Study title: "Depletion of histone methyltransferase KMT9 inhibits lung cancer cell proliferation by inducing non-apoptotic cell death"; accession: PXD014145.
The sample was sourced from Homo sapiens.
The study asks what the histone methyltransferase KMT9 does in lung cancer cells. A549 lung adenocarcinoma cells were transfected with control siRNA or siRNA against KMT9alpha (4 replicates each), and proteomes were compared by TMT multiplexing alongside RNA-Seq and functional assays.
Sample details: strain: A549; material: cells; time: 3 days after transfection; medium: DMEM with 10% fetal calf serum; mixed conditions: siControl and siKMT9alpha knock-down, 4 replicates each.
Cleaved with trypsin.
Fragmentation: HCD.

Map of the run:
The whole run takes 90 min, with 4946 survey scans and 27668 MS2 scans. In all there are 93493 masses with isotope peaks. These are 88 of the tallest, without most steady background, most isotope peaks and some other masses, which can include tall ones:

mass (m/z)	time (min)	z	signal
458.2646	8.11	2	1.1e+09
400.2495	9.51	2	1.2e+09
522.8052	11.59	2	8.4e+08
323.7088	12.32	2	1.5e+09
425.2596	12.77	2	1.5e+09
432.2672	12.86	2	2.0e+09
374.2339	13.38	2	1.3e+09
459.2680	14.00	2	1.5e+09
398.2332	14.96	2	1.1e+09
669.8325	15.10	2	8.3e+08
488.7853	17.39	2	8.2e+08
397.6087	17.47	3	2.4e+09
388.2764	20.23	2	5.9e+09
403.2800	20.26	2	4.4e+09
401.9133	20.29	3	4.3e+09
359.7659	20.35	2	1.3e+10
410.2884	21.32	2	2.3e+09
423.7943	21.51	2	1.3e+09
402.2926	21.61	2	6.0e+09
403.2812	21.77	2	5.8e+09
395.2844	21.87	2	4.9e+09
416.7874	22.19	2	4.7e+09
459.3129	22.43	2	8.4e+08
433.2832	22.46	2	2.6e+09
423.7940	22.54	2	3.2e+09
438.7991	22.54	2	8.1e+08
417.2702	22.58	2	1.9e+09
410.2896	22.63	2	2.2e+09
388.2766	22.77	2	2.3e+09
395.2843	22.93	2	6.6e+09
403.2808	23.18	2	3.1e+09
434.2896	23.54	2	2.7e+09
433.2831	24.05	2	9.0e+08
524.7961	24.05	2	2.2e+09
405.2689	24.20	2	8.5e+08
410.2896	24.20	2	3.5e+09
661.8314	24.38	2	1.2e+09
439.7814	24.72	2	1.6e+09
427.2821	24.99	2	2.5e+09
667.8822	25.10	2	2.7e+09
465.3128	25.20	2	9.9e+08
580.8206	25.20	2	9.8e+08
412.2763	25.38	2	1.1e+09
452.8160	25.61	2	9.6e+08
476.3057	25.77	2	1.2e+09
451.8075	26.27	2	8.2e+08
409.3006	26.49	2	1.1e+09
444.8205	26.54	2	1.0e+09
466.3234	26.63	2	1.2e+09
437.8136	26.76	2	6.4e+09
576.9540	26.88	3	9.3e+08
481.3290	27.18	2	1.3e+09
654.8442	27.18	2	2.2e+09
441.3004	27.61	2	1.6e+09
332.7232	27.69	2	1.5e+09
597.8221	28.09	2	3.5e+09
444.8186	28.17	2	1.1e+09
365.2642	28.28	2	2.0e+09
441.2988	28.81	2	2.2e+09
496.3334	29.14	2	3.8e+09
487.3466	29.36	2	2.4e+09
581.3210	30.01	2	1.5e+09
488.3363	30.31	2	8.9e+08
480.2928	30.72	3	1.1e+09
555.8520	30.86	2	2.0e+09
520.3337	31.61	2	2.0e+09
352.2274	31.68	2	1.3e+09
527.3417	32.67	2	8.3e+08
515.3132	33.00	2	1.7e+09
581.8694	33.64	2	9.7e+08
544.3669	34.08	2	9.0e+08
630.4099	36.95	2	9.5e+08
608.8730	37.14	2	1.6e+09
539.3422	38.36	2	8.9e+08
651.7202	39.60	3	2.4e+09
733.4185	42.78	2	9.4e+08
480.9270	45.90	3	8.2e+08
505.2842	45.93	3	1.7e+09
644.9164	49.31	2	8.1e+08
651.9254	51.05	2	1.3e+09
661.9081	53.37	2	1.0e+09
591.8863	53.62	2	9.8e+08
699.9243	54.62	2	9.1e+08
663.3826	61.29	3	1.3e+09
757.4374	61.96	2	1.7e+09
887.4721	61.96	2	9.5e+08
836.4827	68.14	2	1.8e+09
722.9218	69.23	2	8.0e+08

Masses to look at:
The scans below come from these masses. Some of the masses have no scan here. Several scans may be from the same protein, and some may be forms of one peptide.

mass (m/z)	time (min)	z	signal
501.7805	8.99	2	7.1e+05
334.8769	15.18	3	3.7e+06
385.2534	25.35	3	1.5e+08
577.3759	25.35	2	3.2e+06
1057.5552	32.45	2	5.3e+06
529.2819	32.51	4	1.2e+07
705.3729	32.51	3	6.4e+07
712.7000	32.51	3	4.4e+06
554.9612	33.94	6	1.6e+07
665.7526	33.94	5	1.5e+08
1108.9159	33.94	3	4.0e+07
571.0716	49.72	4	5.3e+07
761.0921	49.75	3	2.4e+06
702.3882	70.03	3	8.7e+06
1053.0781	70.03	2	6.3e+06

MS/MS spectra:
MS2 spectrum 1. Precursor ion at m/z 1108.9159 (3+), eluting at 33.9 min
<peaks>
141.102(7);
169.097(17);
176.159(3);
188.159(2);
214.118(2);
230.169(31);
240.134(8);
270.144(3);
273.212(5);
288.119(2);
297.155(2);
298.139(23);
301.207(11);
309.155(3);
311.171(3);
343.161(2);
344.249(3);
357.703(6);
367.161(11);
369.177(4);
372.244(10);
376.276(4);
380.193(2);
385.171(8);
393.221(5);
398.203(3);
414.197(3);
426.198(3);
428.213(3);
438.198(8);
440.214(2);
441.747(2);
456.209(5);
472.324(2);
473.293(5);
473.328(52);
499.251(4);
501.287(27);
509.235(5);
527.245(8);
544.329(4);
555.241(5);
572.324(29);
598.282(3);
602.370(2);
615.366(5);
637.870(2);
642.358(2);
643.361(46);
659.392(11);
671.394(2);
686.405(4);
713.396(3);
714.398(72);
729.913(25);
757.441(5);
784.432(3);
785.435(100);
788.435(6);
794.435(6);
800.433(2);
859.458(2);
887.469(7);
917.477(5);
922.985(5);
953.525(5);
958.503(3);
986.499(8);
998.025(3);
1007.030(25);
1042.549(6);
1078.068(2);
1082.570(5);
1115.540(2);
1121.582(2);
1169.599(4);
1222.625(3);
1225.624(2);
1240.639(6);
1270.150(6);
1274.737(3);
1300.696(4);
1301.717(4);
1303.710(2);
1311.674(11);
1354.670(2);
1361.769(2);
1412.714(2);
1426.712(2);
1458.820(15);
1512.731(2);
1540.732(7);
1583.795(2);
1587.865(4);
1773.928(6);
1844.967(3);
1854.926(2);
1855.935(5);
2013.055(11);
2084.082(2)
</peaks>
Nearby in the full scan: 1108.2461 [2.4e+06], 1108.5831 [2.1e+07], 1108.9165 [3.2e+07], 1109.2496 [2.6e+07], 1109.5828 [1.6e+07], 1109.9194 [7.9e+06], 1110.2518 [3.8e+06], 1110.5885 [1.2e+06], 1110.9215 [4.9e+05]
Ranked matches:
1. [TMT6plex]-AAEAAAAPAESAAPAAGEEPSK[TMT6plex]EEGEPK[TMT6plex] selected as M+1 - very likely
Peak annotations: 785.435 -> b7, 714.398 -> b6, 473.328 -> y2, 643.361 -> b5, 230.169 -> whole tag, 572.324 -> b4, 501.287 -> b3, 1007.030 -> y15++, 729.913 -> y9++, 298.139 -> internal-PAE, 169.097 -> internal-AP, 1458.820 -> y9, 2013.055 -> y15, 301.207 -> b1, 659.392 -> y4, 1311.674 -> b13, 372.244 -> b2, 527.245 -> internal-PAESAA, 385.171 -> internal-PAES, 240.134 -> internal-AAP, 887.469 -> y12++, 141.102 -> internal-AP-CO, 788.435 -> y5, 1773.928 -> y12, 794.435 -> y10++, 1042.549 -> y16++, 1240.639 -> b12, 1270.150 -> y21++, 456.209 -> internal-PAESA, 1082.570 -> b10, 757.441 -> a7, 473.293 -> a3, 615.366 -> a5, 917.477 -> y6, 273.212 -> a1, 922.985 -> y13++, 555.241 -> internal-PAAGEE, 953.525 -> b9, 686.405 -> a6, 1169.599 -> b11, 369.177 -> internal-APAE, 544.329 -> a4, 1587.865 -> y10, 376.276 -> y1, 1844.967 -> y13, 998.025 -> y15-H2O++, 426.198 -> internal-PAAGE, 1274.737 -> y7, 1222.625 -> b12-H2O, 958.503 -> y14++, 344.249 -> a2, 311.171 -> internal-AAAP, 1121.582 -> y18++, 602.370 -> y3, 800.433 -> internal-PSK[TMT6plex]EE, 214.118 -> internal-AAA, 297.155 -> internal-PAAG, 671.394 -> internal-EPSK[TMT6plex], 288.119 -> internal-AES, 1361.769 -> y8, 343.161 -> internal-AEAA, 1078.068 -> y17++, 2084.082 -> y16, 637.870 -> y7++

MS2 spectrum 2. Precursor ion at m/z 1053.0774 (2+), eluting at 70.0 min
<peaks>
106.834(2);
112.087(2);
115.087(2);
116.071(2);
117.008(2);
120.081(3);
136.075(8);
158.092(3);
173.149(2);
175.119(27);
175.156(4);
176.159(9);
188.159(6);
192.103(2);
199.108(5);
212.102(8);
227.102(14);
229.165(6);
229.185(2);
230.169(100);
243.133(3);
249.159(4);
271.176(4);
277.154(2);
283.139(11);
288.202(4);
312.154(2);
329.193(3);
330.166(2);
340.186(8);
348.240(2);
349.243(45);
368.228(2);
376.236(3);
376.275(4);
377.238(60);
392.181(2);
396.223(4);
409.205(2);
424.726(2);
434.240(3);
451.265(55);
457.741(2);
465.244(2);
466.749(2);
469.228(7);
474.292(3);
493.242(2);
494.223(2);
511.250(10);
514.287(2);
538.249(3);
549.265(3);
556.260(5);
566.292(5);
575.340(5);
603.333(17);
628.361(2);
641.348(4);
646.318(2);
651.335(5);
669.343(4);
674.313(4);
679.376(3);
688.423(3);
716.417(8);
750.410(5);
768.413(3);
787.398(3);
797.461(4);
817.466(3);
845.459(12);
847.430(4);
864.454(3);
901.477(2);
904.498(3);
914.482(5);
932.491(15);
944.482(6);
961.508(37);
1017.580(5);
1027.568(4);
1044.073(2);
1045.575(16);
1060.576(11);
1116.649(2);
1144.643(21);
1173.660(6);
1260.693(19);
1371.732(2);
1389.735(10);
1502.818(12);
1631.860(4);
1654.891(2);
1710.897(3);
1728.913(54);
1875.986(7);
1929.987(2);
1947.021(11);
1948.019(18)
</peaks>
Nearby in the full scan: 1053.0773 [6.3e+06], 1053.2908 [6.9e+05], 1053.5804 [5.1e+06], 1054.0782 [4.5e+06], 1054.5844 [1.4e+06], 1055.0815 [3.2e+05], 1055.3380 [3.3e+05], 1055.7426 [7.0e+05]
Ranked matches:
1. [TMT6plex]-FPELESLVPNALDYIR - near certain
Peak annotations: 230.169 -> whole tag, 377.238 -> b1, 451.265 -> y3, 1728.913 -> y15, 349.243 -> a1, 961.508 -> y8, 175.119 -> y1, 1144.643 -> b8, 1260.693 -> y11, 603.333 -> b3, 1045.575 -> b7, 932.491 -> b6, 227.102 -> internal-PE, 1502.818 -> y13, 845.459 -> b5, 283.139 -> internal-PNA, 1060.576 -> y9, 511.250 -> internal-PNALD, 1389.735 -> y12, 136.075 -> imm Y, 212.102 -> internal-PN, 716.417 -> b4, 340.186 -> internal-PEL, 469.228 -> internal-PELE, 944.482 -> y8-NH3, 1173.660 -> y10, 914.482 -> b6-H2O, 750.410 -> y6, 575.340 -> a3, 1017.580 -> a7, 566.292 -> y4, 199.108 -> internal-PE-CO, 556.260 -> internal-PELES, 1027.568 -> b7-H2O, 396.223 -> internal-PNAL, 1631.860 -> y14, 249.159 -> internal-YI-CO, 669.343 -> internal-PELESL, 674.313 -> internal-PNALDY, 271.176 -> y2-NH3, 288.202 -> y2, 847.430 -> y7-NH3, 688.423 -> a4, 817.466 -> a5, 549.265 -> y4-NH3, 679.376 -> y5, 1710.897 -> y15-H2O, 434.240 -> y3-NH3, 864.454 -> y7, 158.092 -> y1-NH3, 243.133 -> internal-EL, 904.498 -> a6, 474.292 -> b2, 120.081 -> imm F, 1116.649 -> a8, 330.166 -> internal-LES, 277.154 -> internal-YI, 312.154 -> internal-LES-H2O, 1044.073 -> parent-H2O++, 1654.891 -> b13, 392.181 -> internal-LDY, 1371.732 -> y12-H2O, 112.087 -> imm R-NH3

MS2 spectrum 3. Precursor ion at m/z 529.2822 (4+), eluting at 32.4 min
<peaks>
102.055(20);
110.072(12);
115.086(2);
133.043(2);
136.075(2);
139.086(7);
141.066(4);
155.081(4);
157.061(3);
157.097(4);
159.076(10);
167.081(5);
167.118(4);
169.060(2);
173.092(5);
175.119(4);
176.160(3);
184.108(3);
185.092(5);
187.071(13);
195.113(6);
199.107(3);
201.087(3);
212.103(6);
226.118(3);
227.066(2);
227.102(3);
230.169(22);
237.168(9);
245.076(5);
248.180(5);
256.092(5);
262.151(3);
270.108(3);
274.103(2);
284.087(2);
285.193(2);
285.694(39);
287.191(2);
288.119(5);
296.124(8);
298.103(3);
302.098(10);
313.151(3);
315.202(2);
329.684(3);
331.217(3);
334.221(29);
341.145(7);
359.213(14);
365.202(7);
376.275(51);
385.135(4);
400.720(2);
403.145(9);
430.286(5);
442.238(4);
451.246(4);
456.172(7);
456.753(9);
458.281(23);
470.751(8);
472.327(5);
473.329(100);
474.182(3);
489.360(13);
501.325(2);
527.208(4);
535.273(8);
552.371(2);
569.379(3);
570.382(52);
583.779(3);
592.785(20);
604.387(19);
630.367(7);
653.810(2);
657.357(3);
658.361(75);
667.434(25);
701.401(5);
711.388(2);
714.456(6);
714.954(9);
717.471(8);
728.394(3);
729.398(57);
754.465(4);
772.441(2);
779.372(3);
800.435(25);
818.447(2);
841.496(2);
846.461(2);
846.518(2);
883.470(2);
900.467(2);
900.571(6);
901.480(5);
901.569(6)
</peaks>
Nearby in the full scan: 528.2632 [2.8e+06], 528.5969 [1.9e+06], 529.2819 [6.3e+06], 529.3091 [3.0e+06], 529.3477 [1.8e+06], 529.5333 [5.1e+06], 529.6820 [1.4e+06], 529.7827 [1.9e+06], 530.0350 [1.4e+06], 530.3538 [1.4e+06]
Ranked matches:
1. [TMT6plex]-EVAEAATGEDASSPPPK[TMT6plex] - near certain
Peak annotations: 473.329 -> y2, 658.361 -> b4, 729.398 -> b5, 570.382 -> y3, 376.275 -> y1, 285.694 -> y3++, 334.221 -> y4++, 800.435 -> b6, 667.434 -> y4, 458.281 -> b2, 230.169 -> whole tag, 102.055 -> imm E, 359.213 -> b1, 187.071 -> internal-GE, 302.098 -> internal-GED, 159.076 -> internal-TG, 237.168 -> y2++, 403.145 -> internal-TGED, 630.367 -> a4, 195.113 -> internal-PP, 901.480 -> b7, 288.119 -> internal-TGE, 430.286 -> a2, 185.092 -> internal-SP, 256.092 -> internal-DAS-H2O, 167.081 -> internal-SP-H2O, 701.401 -> a5, 245.076 -> internal-ED, 173.092 -> internal-AT, 157.097 -> internal-SP-CO, 141.066 -> internal-TG-H2O, 155.081 -> internal-AT-H2O, 167.118 -> internal-PP-CO, 754.465 -> y5, 331.217 -> a1, 270.108 -> internal-TGE-H2O, 201.087 -> internal-AE, 274.103 -> internal-DAS, 501.325 -> a3, 711.388 -> b5-H2O, 227.066 -> internal-ED-H2O, 284.087 -> internal-GED-H2O, 552.371 -> y3-H2O, 772.441 -> a6, 883.470 -> b7-H2O, 169.060 -> internal-GE-H2O, 841.496 -> y6

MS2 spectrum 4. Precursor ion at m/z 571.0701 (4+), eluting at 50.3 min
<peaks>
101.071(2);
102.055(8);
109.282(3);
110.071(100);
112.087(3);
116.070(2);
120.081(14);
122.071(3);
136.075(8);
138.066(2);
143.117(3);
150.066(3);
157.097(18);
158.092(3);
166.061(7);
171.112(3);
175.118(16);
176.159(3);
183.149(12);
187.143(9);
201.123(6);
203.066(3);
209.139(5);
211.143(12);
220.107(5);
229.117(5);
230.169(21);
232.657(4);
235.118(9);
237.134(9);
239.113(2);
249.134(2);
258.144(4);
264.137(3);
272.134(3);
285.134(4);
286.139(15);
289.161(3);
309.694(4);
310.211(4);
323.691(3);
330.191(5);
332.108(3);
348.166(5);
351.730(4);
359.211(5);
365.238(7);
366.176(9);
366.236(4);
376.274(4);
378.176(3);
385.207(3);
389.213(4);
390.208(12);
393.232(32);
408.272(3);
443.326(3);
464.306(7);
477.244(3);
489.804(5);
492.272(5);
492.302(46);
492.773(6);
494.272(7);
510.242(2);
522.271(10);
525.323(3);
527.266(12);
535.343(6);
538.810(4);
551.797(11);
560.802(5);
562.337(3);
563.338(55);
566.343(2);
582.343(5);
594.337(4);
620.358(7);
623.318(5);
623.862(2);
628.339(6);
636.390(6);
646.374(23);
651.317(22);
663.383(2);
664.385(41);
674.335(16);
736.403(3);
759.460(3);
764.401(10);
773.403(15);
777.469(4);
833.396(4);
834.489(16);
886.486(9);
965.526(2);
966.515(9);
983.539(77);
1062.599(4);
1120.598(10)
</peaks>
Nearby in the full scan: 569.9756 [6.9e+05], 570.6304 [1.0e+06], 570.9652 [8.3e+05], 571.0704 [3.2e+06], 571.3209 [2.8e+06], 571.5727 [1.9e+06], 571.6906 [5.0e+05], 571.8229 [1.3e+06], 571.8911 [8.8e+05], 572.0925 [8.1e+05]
Ranked matches:
1. [TMT6plex]-YVATLGVEVHPLVFHTNR - near certain
Peak annotations: 110.071 -> imm H, 983.539 -> y8, 563.338 -> b3, 492.302 -> b2, 664.385 -> b4, 393.232 -> b1, 646.374 -> b4-H2O, 230.169 -> whole tag, 157.097 -> internal-GV, 175.118 -> y1, 674.335 -> y5, 834.489 -> b6, 286.139 -> internal-GVE, 773.403 -> y6, 120.081 -> imm F, 183.149 -> internal-PL-CO, 211.143 -> internal-PL, 390.208 -> y3, 527.266 -> y4, 551.797 -> y9-H2O++, 1120.598 -> y9, 237.134 -> internal-VH, 966.515 -> y8-NH3, 235.118 -> internal-HP, 886.486 -> y7, 366.176 -> internal-EVH, 102.055 -> imm E, 136.075 -> imm Y, 464.306 -> a2, 365.238 -> a1, 636.390 -> a4, 201.123 -> internal-VE-CO, 535.343 -> a3, 492.773 -> y8++ M+1, 492.272 -> y8++, 229.117 -> internal-VE, 348.166 -> internal-EVH-H2O, 560.802 -> y9++, 209.139 -> internal-VH-CO, 1062.599 -> b8, 594.337 -> internal-PLVFH, 310.211 -> internal-PLV, 777.469 -> b5, 285.134 -> internal-FH, 272.134 -> y2-NH3, 289.161 -> y2, 264.137 -> y4++, 143.117 -> internal-VA-CO, 158.092 -> y1-NH3, 171.112 -> internal-VA, 385.207 -> internal-GVEV, 112.087 -> imm R-NH3, 759.460 -> b5-H2O, 510.242 -> y4-NH3, 965.526 -> y8-H2O, 239.113 -> internal-HT

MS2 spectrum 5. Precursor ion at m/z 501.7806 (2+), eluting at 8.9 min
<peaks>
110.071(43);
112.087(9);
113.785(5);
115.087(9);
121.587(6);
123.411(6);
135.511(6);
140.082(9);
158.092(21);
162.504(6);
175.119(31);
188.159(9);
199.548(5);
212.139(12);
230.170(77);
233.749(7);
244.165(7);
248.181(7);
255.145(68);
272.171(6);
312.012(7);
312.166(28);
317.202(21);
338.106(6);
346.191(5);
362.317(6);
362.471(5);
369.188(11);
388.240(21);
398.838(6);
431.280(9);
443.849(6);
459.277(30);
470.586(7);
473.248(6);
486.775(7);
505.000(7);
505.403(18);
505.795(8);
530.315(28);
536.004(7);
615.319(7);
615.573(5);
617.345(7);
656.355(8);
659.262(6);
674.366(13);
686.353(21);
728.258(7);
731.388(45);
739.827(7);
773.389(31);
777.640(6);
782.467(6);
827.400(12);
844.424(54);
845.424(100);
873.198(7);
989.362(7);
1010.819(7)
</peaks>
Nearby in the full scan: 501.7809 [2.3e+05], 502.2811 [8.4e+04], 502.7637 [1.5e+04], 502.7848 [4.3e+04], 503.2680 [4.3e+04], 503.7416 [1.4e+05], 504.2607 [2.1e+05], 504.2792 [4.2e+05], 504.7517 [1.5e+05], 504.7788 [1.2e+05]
Ranked matches:
1. [TMT6plex]-SAAASGGPR - near certain
Peak annotations: 230.170 -> whole tag, 255.145 -> y2-NH3, 731.388 -> b7, 175.119 -> y1, 459.277 -> b3, 312.166 -> y3-NH3, 530.315 -> b4, 388.240 -> b2, 158.092 -> y1-NH3, 686.353 -> y8, 317.202 -> b1, 674.366 -> b6, 369.188 -> y4-NH3, 112.087 -> imm R-NH3, 431.280 -> a3, 656.355 -> b6-H2O, 617.345 -> b5, 615.319 -> y7, 272.171 -> y2, 473.248 -> y5

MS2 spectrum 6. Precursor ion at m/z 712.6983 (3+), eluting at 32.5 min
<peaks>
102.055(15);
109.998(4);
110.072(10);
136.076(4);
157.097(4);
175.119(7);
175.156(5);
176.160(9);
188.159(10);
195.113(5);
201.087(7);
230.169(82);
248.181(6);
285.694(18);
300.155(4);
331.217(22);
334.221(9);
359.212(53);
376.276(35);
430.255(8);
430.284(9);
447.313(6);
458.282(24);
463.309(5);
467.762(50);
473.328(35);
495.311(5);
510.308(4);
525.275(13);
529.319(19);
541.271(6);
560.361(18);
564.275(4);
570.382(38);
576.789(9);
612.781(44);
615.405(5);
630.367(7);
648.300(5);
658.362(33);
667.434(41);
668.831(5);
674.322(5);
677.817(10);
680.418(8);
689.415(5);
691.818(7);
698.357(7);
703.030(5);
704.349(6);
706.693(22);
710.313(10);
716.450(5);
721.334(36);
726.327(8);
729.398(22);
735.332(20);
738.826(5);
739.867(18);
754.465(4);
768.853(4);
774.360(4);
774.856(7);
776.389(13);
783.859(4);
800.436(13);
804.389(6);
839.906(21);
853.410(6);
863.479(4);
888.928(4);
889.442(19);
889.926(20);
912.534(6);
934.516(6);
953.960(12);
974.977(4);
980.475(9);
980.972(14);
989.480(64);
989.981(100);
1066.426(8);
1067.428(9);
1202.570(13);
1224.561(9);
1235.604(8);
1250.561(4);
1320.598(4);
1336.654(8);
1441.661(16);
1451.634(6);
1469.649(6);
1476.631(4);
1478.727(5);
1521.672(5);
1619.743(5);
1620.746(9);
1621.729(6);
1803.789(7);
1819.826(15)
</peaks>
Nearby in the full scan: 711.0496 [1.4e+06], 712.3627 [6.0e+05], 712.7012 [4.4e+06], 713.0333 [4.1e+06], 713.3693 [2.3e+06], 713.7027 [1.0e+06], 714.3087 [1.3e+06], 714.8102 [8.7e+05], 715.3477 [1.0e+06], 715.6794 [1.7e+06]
Ranked matches: none found

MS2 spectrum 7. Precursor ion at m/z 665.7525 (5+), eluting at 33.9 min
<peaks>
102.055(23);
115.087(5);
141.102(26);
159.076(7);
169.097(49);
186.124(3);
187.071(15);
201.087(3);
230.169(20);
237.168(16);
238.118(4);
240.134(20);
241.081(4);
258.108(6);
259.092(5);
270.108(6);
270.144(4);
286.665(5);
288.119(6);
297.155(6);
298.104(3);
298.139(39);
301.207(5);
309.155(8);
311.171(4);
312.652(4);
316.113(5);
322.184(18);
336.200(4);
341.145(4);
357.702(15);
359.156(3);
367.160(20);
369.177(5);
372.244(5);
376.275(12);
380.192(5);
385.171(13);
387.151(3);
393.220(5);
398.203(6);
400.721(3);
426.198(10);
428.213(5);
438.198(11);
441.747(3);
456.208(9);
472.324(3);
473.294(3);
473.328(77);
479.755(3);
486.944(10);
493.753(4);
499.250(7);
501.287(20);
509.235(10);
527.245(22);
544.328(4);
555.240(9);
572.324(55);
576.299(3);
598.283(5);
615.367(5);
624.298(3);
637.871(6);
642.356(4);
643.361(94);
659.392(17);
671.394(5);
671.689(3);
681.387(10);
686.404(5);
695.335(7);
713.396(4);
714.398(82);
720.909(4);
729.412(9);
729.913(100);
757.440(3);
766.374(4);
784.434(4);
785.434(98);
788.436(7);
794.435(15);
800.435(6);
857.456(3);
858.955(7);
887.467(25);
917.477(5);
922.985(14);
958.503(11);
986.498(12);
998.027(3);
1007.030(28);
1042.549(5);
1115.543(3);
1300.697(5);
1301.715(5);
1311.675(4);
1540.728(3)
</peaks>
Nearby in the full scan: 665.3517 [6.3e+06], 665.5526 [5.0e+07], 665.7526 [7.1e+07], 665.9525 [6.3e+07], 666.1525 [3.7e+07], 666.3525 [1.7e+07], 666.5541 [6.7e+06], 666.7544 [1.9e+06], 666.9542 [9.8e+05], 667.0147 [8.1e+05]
Ranked matches:
1. [TMT6plex]-AAEAAAAPAESAAPAAGEEPSK[TMT6plex]EEGEPK[TMT6plex] selected as M+1 - very likely
Peak annotations: 729.913 -> y9++, 785.434 -> b7, 643.361 -> b5, 714.398 -> b6, 473.328 -> y2, 572.324 -> b4, 169.097 -> internal-AP, 298.139 -> internal-PAE, 1007.030 -> y15++, 141.102 -> internal-AP-CO, 887.467 -> y12++, 102.055 -> imm E, 527.245 -> internal-PAESAA, 230.169 -> whole tag, 501.287 -> b3, 240.134 -> internal-AAP, 659.392 -> y4, 237.168 -> y2++, 187.071 -> internal-GE, 794.435 -> y10++, 922.985 -> y13++, 385.171 -> internal-PAES, 376.275 -> y1, 958.503 -> y14++, 486.944 -> y9+++, 681.387 -> y8++, 426.198 -> internal-PAAGE, 456.208 -> internal-PAESA, 555.240 -> internal-PAAGEE, 788.436 -> y5, 159.076 -> internal-SA, 858.955 -> y11++, 297.155 -> internal-PAAG, 270.108 -> internal-AES-H2O, 637.871 -> y7++, 800.435 -> internal-PSK[TMT6plex]EE, 288.119 -> internal-AES, 258.108 -> internal-AGE, 686.404 -> a6, 259.092 -> internal-EE, 917.477 -> y6, 301.207 -> b1, 671.394 -> internal-EPSK[TMT6plex], 615.367 -> a5, 369.177 -> internal-APAE, 1042.549 -> y16++, 372.244 -> b2, 316.113 -> internal-GEE, 241.081 -> internal-EE-H2O, 720.909 -> y9-H2O++, 311.171 -> internal-AAAP, 1311.675 -> b13, 544.328 -> a4, 359.156 -> internal-AESA, 757.440 -> a7, 671.689 -> y15+++, 387.151 -> internal-AGEE, 998.027 -> y15-H2O++, 298.104 -> internal-GEE-H2O, 201.087 -> internal-AE, 473.294 -> a3, 857.456 -> internal-PSK[TMT6plex]EEG

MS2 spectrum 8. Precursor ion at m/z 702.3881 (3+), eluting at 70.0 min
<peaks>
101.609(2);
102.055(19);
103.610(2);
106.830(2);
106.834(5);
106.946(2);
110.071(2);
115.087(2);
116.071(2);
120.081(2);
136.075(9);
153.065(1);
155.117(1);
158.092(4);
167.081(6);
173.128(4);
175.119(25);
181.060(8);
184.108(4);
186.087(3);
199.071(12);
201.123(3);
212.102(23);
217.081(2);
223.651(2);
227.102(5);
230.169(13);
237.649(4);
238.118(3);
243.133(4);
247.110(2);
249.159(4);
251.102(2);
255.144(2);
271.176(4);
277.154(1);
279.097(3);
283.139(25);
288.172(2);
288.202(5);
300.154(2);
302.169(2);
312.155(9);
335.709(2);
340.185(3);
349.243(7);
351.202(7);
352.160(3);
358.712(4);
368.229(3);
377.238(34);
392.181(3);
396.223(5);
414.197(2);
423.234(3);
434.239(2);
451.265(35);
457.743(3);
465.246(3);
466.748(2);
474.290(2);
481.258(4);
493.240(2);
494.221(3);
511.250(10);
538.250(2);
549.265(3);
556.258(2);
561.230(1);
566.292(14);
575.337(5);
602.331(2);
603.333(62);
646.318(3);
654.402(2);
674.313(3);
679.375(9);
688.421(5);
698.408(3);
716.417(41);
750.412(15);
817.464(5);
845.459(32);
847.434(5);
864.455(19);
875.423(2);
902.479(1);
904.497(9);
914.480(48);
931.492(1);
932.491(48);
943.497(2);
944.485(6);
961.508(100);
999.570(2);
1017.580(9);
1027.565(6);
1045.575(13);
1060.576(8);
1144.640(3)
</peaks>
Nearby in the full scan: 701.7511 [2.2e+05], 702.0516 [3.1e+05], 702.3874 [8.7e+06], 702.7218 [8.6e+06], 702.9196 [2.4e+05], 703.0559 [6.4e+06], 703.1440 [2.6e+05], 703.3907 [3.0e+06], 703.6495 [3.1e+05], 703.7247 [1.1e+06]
The same neutral mass as scan 2, at another charge and at about the same time. Recurring here: scan 2's y2, y3, y4, y5, y6, y7, y8 and y9.
Ranked matches:
1. [TMT6plex]-FPELESLVPNALDYIR - near certain
Peak annotations: 961.508 -> y8, 603.333 -> b3, 932.491 -> b6, 914.480 -> b6-H2O, 716.417 -> b4, 451.265 -> y3, 377.238 -> b1, 845.459 -> b5, 175.119 -> y1, 283.139 -> internal-PNA, 212.102 -> internal-PN, 864.455 -> y7, 102.055 -> imm E, 750.412 -> y6, 566.292 -> y4, 230.169 -> whole tag, 1045.575 -> b7, 199.071 -> internal-ES-H2O, 511.250 -> internal-PNALD, 136.075 -> imm Y, 679.375 -> y5, 1017.580 -> a7, 904.497 -> a6, 1060.576 -> y9, 349.243 -> a1, 944.485 -> y8-NH3, 1027.565 -> b7-H2O, 396.223 -> internal-PNAL, 817.464 -> a5, 847.434 -> y7-NH3, 688.421 -> a4, 288.202 -> y2, 575.337 -> a3, 227.102 -> internal-PE, 173.128 -> internal-SL-CO, 271.176 -> y2-NH3, 249.159 -> internal-YI-CO, 243.133 -> internal-EL, 158.092 -> y1-NH3, 481.258 -> y8++, 184.108 -> internal-PN-CO, 698.408 -> b4-H2O, 549.265 -> y4-NH3, 1144.640 -> b8, 674.313 -> internal-PNALDY, 392.181 -> internal-LDY, 279.097 -> internal-DY, 340.185 -> internal-PEL, 201.123 -> internal-SL, 186.087 -> internal-NA, 434.239 -> y3-NH3, 474.290 -> b2, 120.081 -> imm F, 217.081 -> internal-ES, 556.258 -> internal-PELES, 414.197 -> internal-NALD, 300.154 -> internal-ALD, 943.497 -> y8-H2O, 251.102 -> internal-DY-CO, 277.154 -> internal-YI

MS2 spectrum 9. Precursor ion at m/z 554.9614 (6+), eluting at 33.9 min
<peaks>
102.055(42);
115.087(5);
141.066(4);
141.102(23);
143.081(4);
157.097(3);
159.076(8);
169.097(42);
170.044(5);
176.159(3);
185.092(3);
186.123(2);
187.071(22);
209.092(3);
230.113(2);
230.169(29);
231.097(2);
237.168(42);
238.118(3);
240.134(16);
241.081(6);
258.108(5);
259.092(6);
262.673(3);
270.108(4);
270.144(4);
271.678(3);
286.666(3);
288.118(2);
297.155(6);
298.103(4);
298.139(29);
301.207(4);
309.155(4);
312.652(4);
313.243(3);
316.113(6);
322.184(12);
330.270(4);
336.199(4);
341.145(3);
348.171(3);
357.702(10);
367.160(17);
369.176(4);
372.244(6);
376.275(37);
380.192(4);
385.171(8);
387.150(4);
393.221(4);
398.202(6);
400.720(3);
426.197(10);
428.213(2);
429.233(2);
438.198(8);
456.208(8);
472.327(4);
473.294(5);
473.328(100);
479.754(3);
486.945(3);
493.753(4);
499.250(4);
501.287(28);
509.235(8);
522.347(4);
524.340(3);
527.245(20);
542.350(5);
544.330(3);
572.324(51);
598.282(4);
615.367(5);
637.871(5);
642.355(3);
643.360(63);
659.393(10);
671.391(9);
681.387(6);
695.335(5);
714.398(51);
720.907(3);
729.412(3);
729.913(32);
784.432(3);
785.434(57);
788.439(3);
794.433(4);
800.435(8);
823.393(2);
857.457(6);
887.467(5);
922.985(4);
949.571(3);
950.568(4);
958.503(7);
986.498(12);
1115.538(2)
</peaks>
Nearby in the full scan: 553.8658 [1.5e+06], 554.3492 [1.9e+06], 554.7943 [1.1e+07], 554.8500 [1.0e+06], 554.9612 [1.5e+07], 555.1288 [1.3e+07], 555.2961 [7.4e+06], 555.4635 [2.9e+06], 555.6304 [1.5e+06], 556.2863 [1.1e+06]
Ranked matches:
1. [TMT6plex]-AAEAAAAPAESAAPAAGEEPSK[TMT6plex]EEGEPK[TMT6plex] selected as M+1 - very likely
Peak annotations: 473.328 -> y2, 643.360 -> b5, 785.434 -> b7, 572.324 -> b4, 714.398 -> b6, 169.097 -> internal-AP, 102.055 -> imm E, 237.168 -> y2++, 376.275 -> y1, 729.913 -> y9++, 230.169 -> whole tag, 298.139 -> internal-PAE, 501.287 -> b3, 141.102 -> internal-AP-CO, 187.071 -> internal-GE, 527.245 -> internal-PAESAA, 240.134 -> internal-AAP, 426.197 -> internal-PAAGE, 659.393 -> y4, 671.391 -> internal-EPSK[TMT6plex], 385.171 -> internal-PAES, 800.435 -> internal-PSK[TMT6plex]EE, 456.208 -> internal-PAESA, 159.076 -> internal-SA, 958.503 -> y14++, 316.113 -> internal-GEE, 241.081 -> internal-EE-H2O, 372.244 -> b2, 259.092 -> internal-EE, 857.457 -> internal-PSK[TMT6plex]EEG, 297.155 -> internal-PAAG, 681.387 -> y8++, 258.108 -> internal-AGE, 115.087 -> internal-AA-CO, 637.871 -> y7++, 542.350 -> internal-PSK[TMT6plex], 887.467 -> y12++, 615.367 -> a5, 473.294 -> a3, 270.108 -> internal-AES-H2O, 143.081 -> internal-AA, 298.103 -> internal-GEE-H2O, 794.433 -> y10++, 141.066 -> internal-SA-H2O, 922.985 -> y13++, 301.207 -> b1, 369.176 -> internal-APAE, 387.150 -> internal-AGEE, 544.330 -> a4, 788.439 -> y5, 720.907 -> y9-H2O++, 185.092 -> internal-PS, 157.097 -> internal-PS-CO, 486.945 -> y9+++, 524.340 -> internal-PSK[TMT6plex]-H2O, 288.118 -> internal-AES, 231.097 -> internal-EE-CO, 230.113 -> internal-SAA

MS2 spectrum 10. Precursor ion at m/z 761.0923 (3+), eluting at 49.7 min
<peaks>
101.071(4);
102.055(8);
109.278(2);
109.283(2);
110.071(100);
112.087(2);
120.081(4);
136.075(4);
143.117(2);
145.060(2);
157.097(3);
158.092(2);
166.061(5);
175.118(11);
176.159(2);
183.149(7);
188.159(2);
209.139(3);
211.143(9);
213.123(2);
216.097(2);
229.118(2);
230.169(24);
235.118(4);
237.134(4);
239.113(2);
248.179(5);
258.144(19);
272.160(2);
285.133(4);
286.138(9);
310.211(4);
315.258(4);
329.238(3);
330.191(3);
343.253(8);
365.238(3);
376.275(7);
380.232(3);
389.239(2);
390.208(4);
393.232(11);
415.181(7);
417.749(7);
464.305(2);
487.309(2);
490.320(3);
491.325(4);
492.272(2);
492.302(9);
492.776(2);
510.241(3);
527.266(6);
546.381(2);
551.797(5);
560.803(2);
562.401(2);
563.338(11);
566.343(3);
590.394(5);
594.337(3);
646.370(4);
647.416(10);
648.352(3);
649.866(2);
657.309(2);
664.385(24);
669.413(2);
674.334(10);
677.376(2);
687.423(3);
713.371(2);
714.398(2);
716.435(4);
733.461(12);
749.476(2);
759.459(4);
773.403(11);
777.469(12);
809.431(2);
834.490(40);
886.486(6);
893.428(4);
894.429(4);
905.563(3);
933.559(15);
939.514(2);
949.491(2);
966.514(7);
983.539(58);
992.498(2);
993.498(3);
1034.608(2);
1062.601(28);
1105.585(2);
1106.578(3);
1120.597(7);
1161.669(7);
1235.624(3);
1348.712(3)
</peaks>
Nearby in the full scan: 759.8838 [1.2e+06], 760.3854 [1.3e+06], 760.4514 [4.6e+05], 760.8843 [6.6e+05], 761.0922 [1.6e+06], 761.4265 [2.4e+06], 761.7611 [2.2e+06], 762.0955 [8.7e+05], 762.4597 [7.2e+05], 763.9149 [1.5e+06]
The same neutral mass as scan 4, in a different charge state. The peaks in common include scan 4's y4, y5, y6, y7, y8, y8++, y9 and y9++.
Ranked matches:
1. [TMT6plex]-YVATLGVEVHPLVFHTNR - near certain
Peak annotations: 110.071 -> imm H, 983.539 -> y8, 834.490 -> b6, 1062.601 -> b8, 664.385 -> b4, 230.169 -> whole tag, 933.559 -> b7, 777.469 -> b5, 175.118 -> y1, 393.232 -> b1, 773.403 -> y6, 563.338 -> b3, 674.334 -> y5, 286.138 -> internal-GVE, 211.143 -> internal-PL, 492.302 -> b2, 102.055 -> imm E, 183.149 -> internal-PL-CO, 1161.669 -> b9, 966.514 -> y8-NH3, 1120.597 -> y9, 886.486 -> y7, 527.266 -> y4, 551.797 -> y9-H2O++, 235.118 -> internal-HP, 120.081 -> imm F, 759.459 -> b5-H2O, 285.133 -> internal-FH, 310.211 -> internal-PLV, 646.370 -> b4-H2O, 237.134 -> internal-VH, 390.208 -> y3, 136.075 -> imm Y, 157.097 -> internal-GV, 510.241 -> y4-NH3, 594.337 -> internal-PLVFH, 209.139 -> internal-VH-CO, 905.563 -> a7, 365.238 -> a1, 1348.712 -> y11, 649.866 -> b10++, 239.113 -> internal-HT, 229.118 -> internal-VE, 1034.608 -> a8, 464.305 -> a2, 112.087 -> imm R-NH3, 216.097 -> internal-TN, 492.272 -> y8++, 560.803 -> y9++, 657.309 -> y5-NH3, 158.092 -> y1-NH3, 272.160 -> internal-VAT, 749.476 -> a5

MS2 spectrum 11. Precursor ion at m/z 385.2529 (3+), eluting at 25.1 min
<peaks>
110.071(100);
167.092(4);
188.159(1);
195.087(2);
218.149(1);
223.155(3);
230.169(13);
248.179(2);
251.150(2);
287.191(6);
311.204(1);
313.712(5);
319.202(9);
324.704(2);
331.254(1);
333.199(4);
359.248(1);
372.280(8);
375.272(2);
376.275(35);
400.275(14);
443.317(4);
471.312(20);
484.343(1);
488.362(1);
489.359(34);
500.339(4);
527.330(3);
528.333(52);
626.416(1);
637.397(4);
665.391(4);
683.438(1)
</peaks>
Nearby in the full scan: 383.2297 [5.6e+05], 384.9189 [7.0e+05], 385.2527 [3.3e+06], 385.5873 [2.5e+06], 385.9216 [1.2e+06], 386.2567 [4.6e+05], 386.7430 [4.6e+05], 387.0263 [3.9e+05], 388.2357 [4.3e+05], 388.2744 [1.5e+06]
Ranked matches:
1. [TMT6plex]-GLAGHLK[TMT6plex] - near certain
Peak annotations: 110.071 -> imm H, 528.333 -> b4, 376.275 -> y1, 489.359 -> y2, 471.312 -> b3, 400.275 -> b2, 230.169 -> whole tag, 372.280 -> a2, 287.191 -> b1, 313.712 -> y3++, 443.317 -> a3, 637.397 -> a5, 167.092 -> internal-GH-CO, 500.339 -> a4, 665.391 -> b5, 333.199 -> b5++, 223.155 -> internal-HL-CO, 195.087 -> internal-GH, 251.150 -> internal-HL, 683.438 -> y4, 359.248 -> y1-NH3, 626.416 -> y3

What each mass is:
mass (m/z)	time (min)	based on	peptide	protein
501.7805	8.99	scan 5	[TMT6plex]-SAAASGGPR	NUMBL
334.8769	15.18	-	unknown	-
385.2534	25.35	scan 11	[TMT6plex]-GLAGHLK[TMT6plex]	GCN1
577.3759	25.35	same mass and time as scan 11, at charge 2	[TMT6plex]-GLAGHLK[TMT6plex]	GCN1
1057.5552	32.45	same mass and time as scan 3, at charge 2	[TMT6plex]-EVAEAATGEDASSPPPK[TMT6plex]	VAT1
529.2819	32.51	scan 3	[TMT6plex]-EVAEAATGEDASSPPPK[TMT6plex]	VAT1
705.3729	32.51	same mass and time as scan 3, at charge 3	[TMT6plex]-EVAEAATGEDASSPPPK[TMT6plex]	VAT1
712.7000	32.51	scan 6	unknown	-
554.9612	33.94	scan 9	[TMT6plex]-AAEAAAAPAESAAPAAGEEPSK[TMT6plex]EEGEPK[TMT6plex] selected as M+1	-
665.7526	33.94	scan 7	[TMT6plex]-AAEAAAAPAESAAPAAGEEPSK[TMT6plex]EEGEPK[TMT6plex] selected as M+1	-
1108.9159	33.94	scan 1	[TMT6plex]-AAEAAAAPAESAAPAAGEEPSK[TMT6plex]EEGEPK[TMT6plex] selected as M+1	-
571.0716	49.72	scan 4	[TMT6plex]-YVATLGVEVHPLVFHTNR	RAN
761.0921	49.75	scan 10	[TMT6plex]-YVATLGVEVHPLVFHTNR	RAN
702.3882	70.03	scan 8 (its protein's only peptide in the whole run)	[TMT6plex]-FPELESLVPNALDYIR	PRPF31 (rests on one peptide)
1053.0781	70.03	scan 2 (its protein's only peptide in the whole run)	[TMT6plex]-FPELESLVPNALDYIR	PRPF31 (rests on one peptide)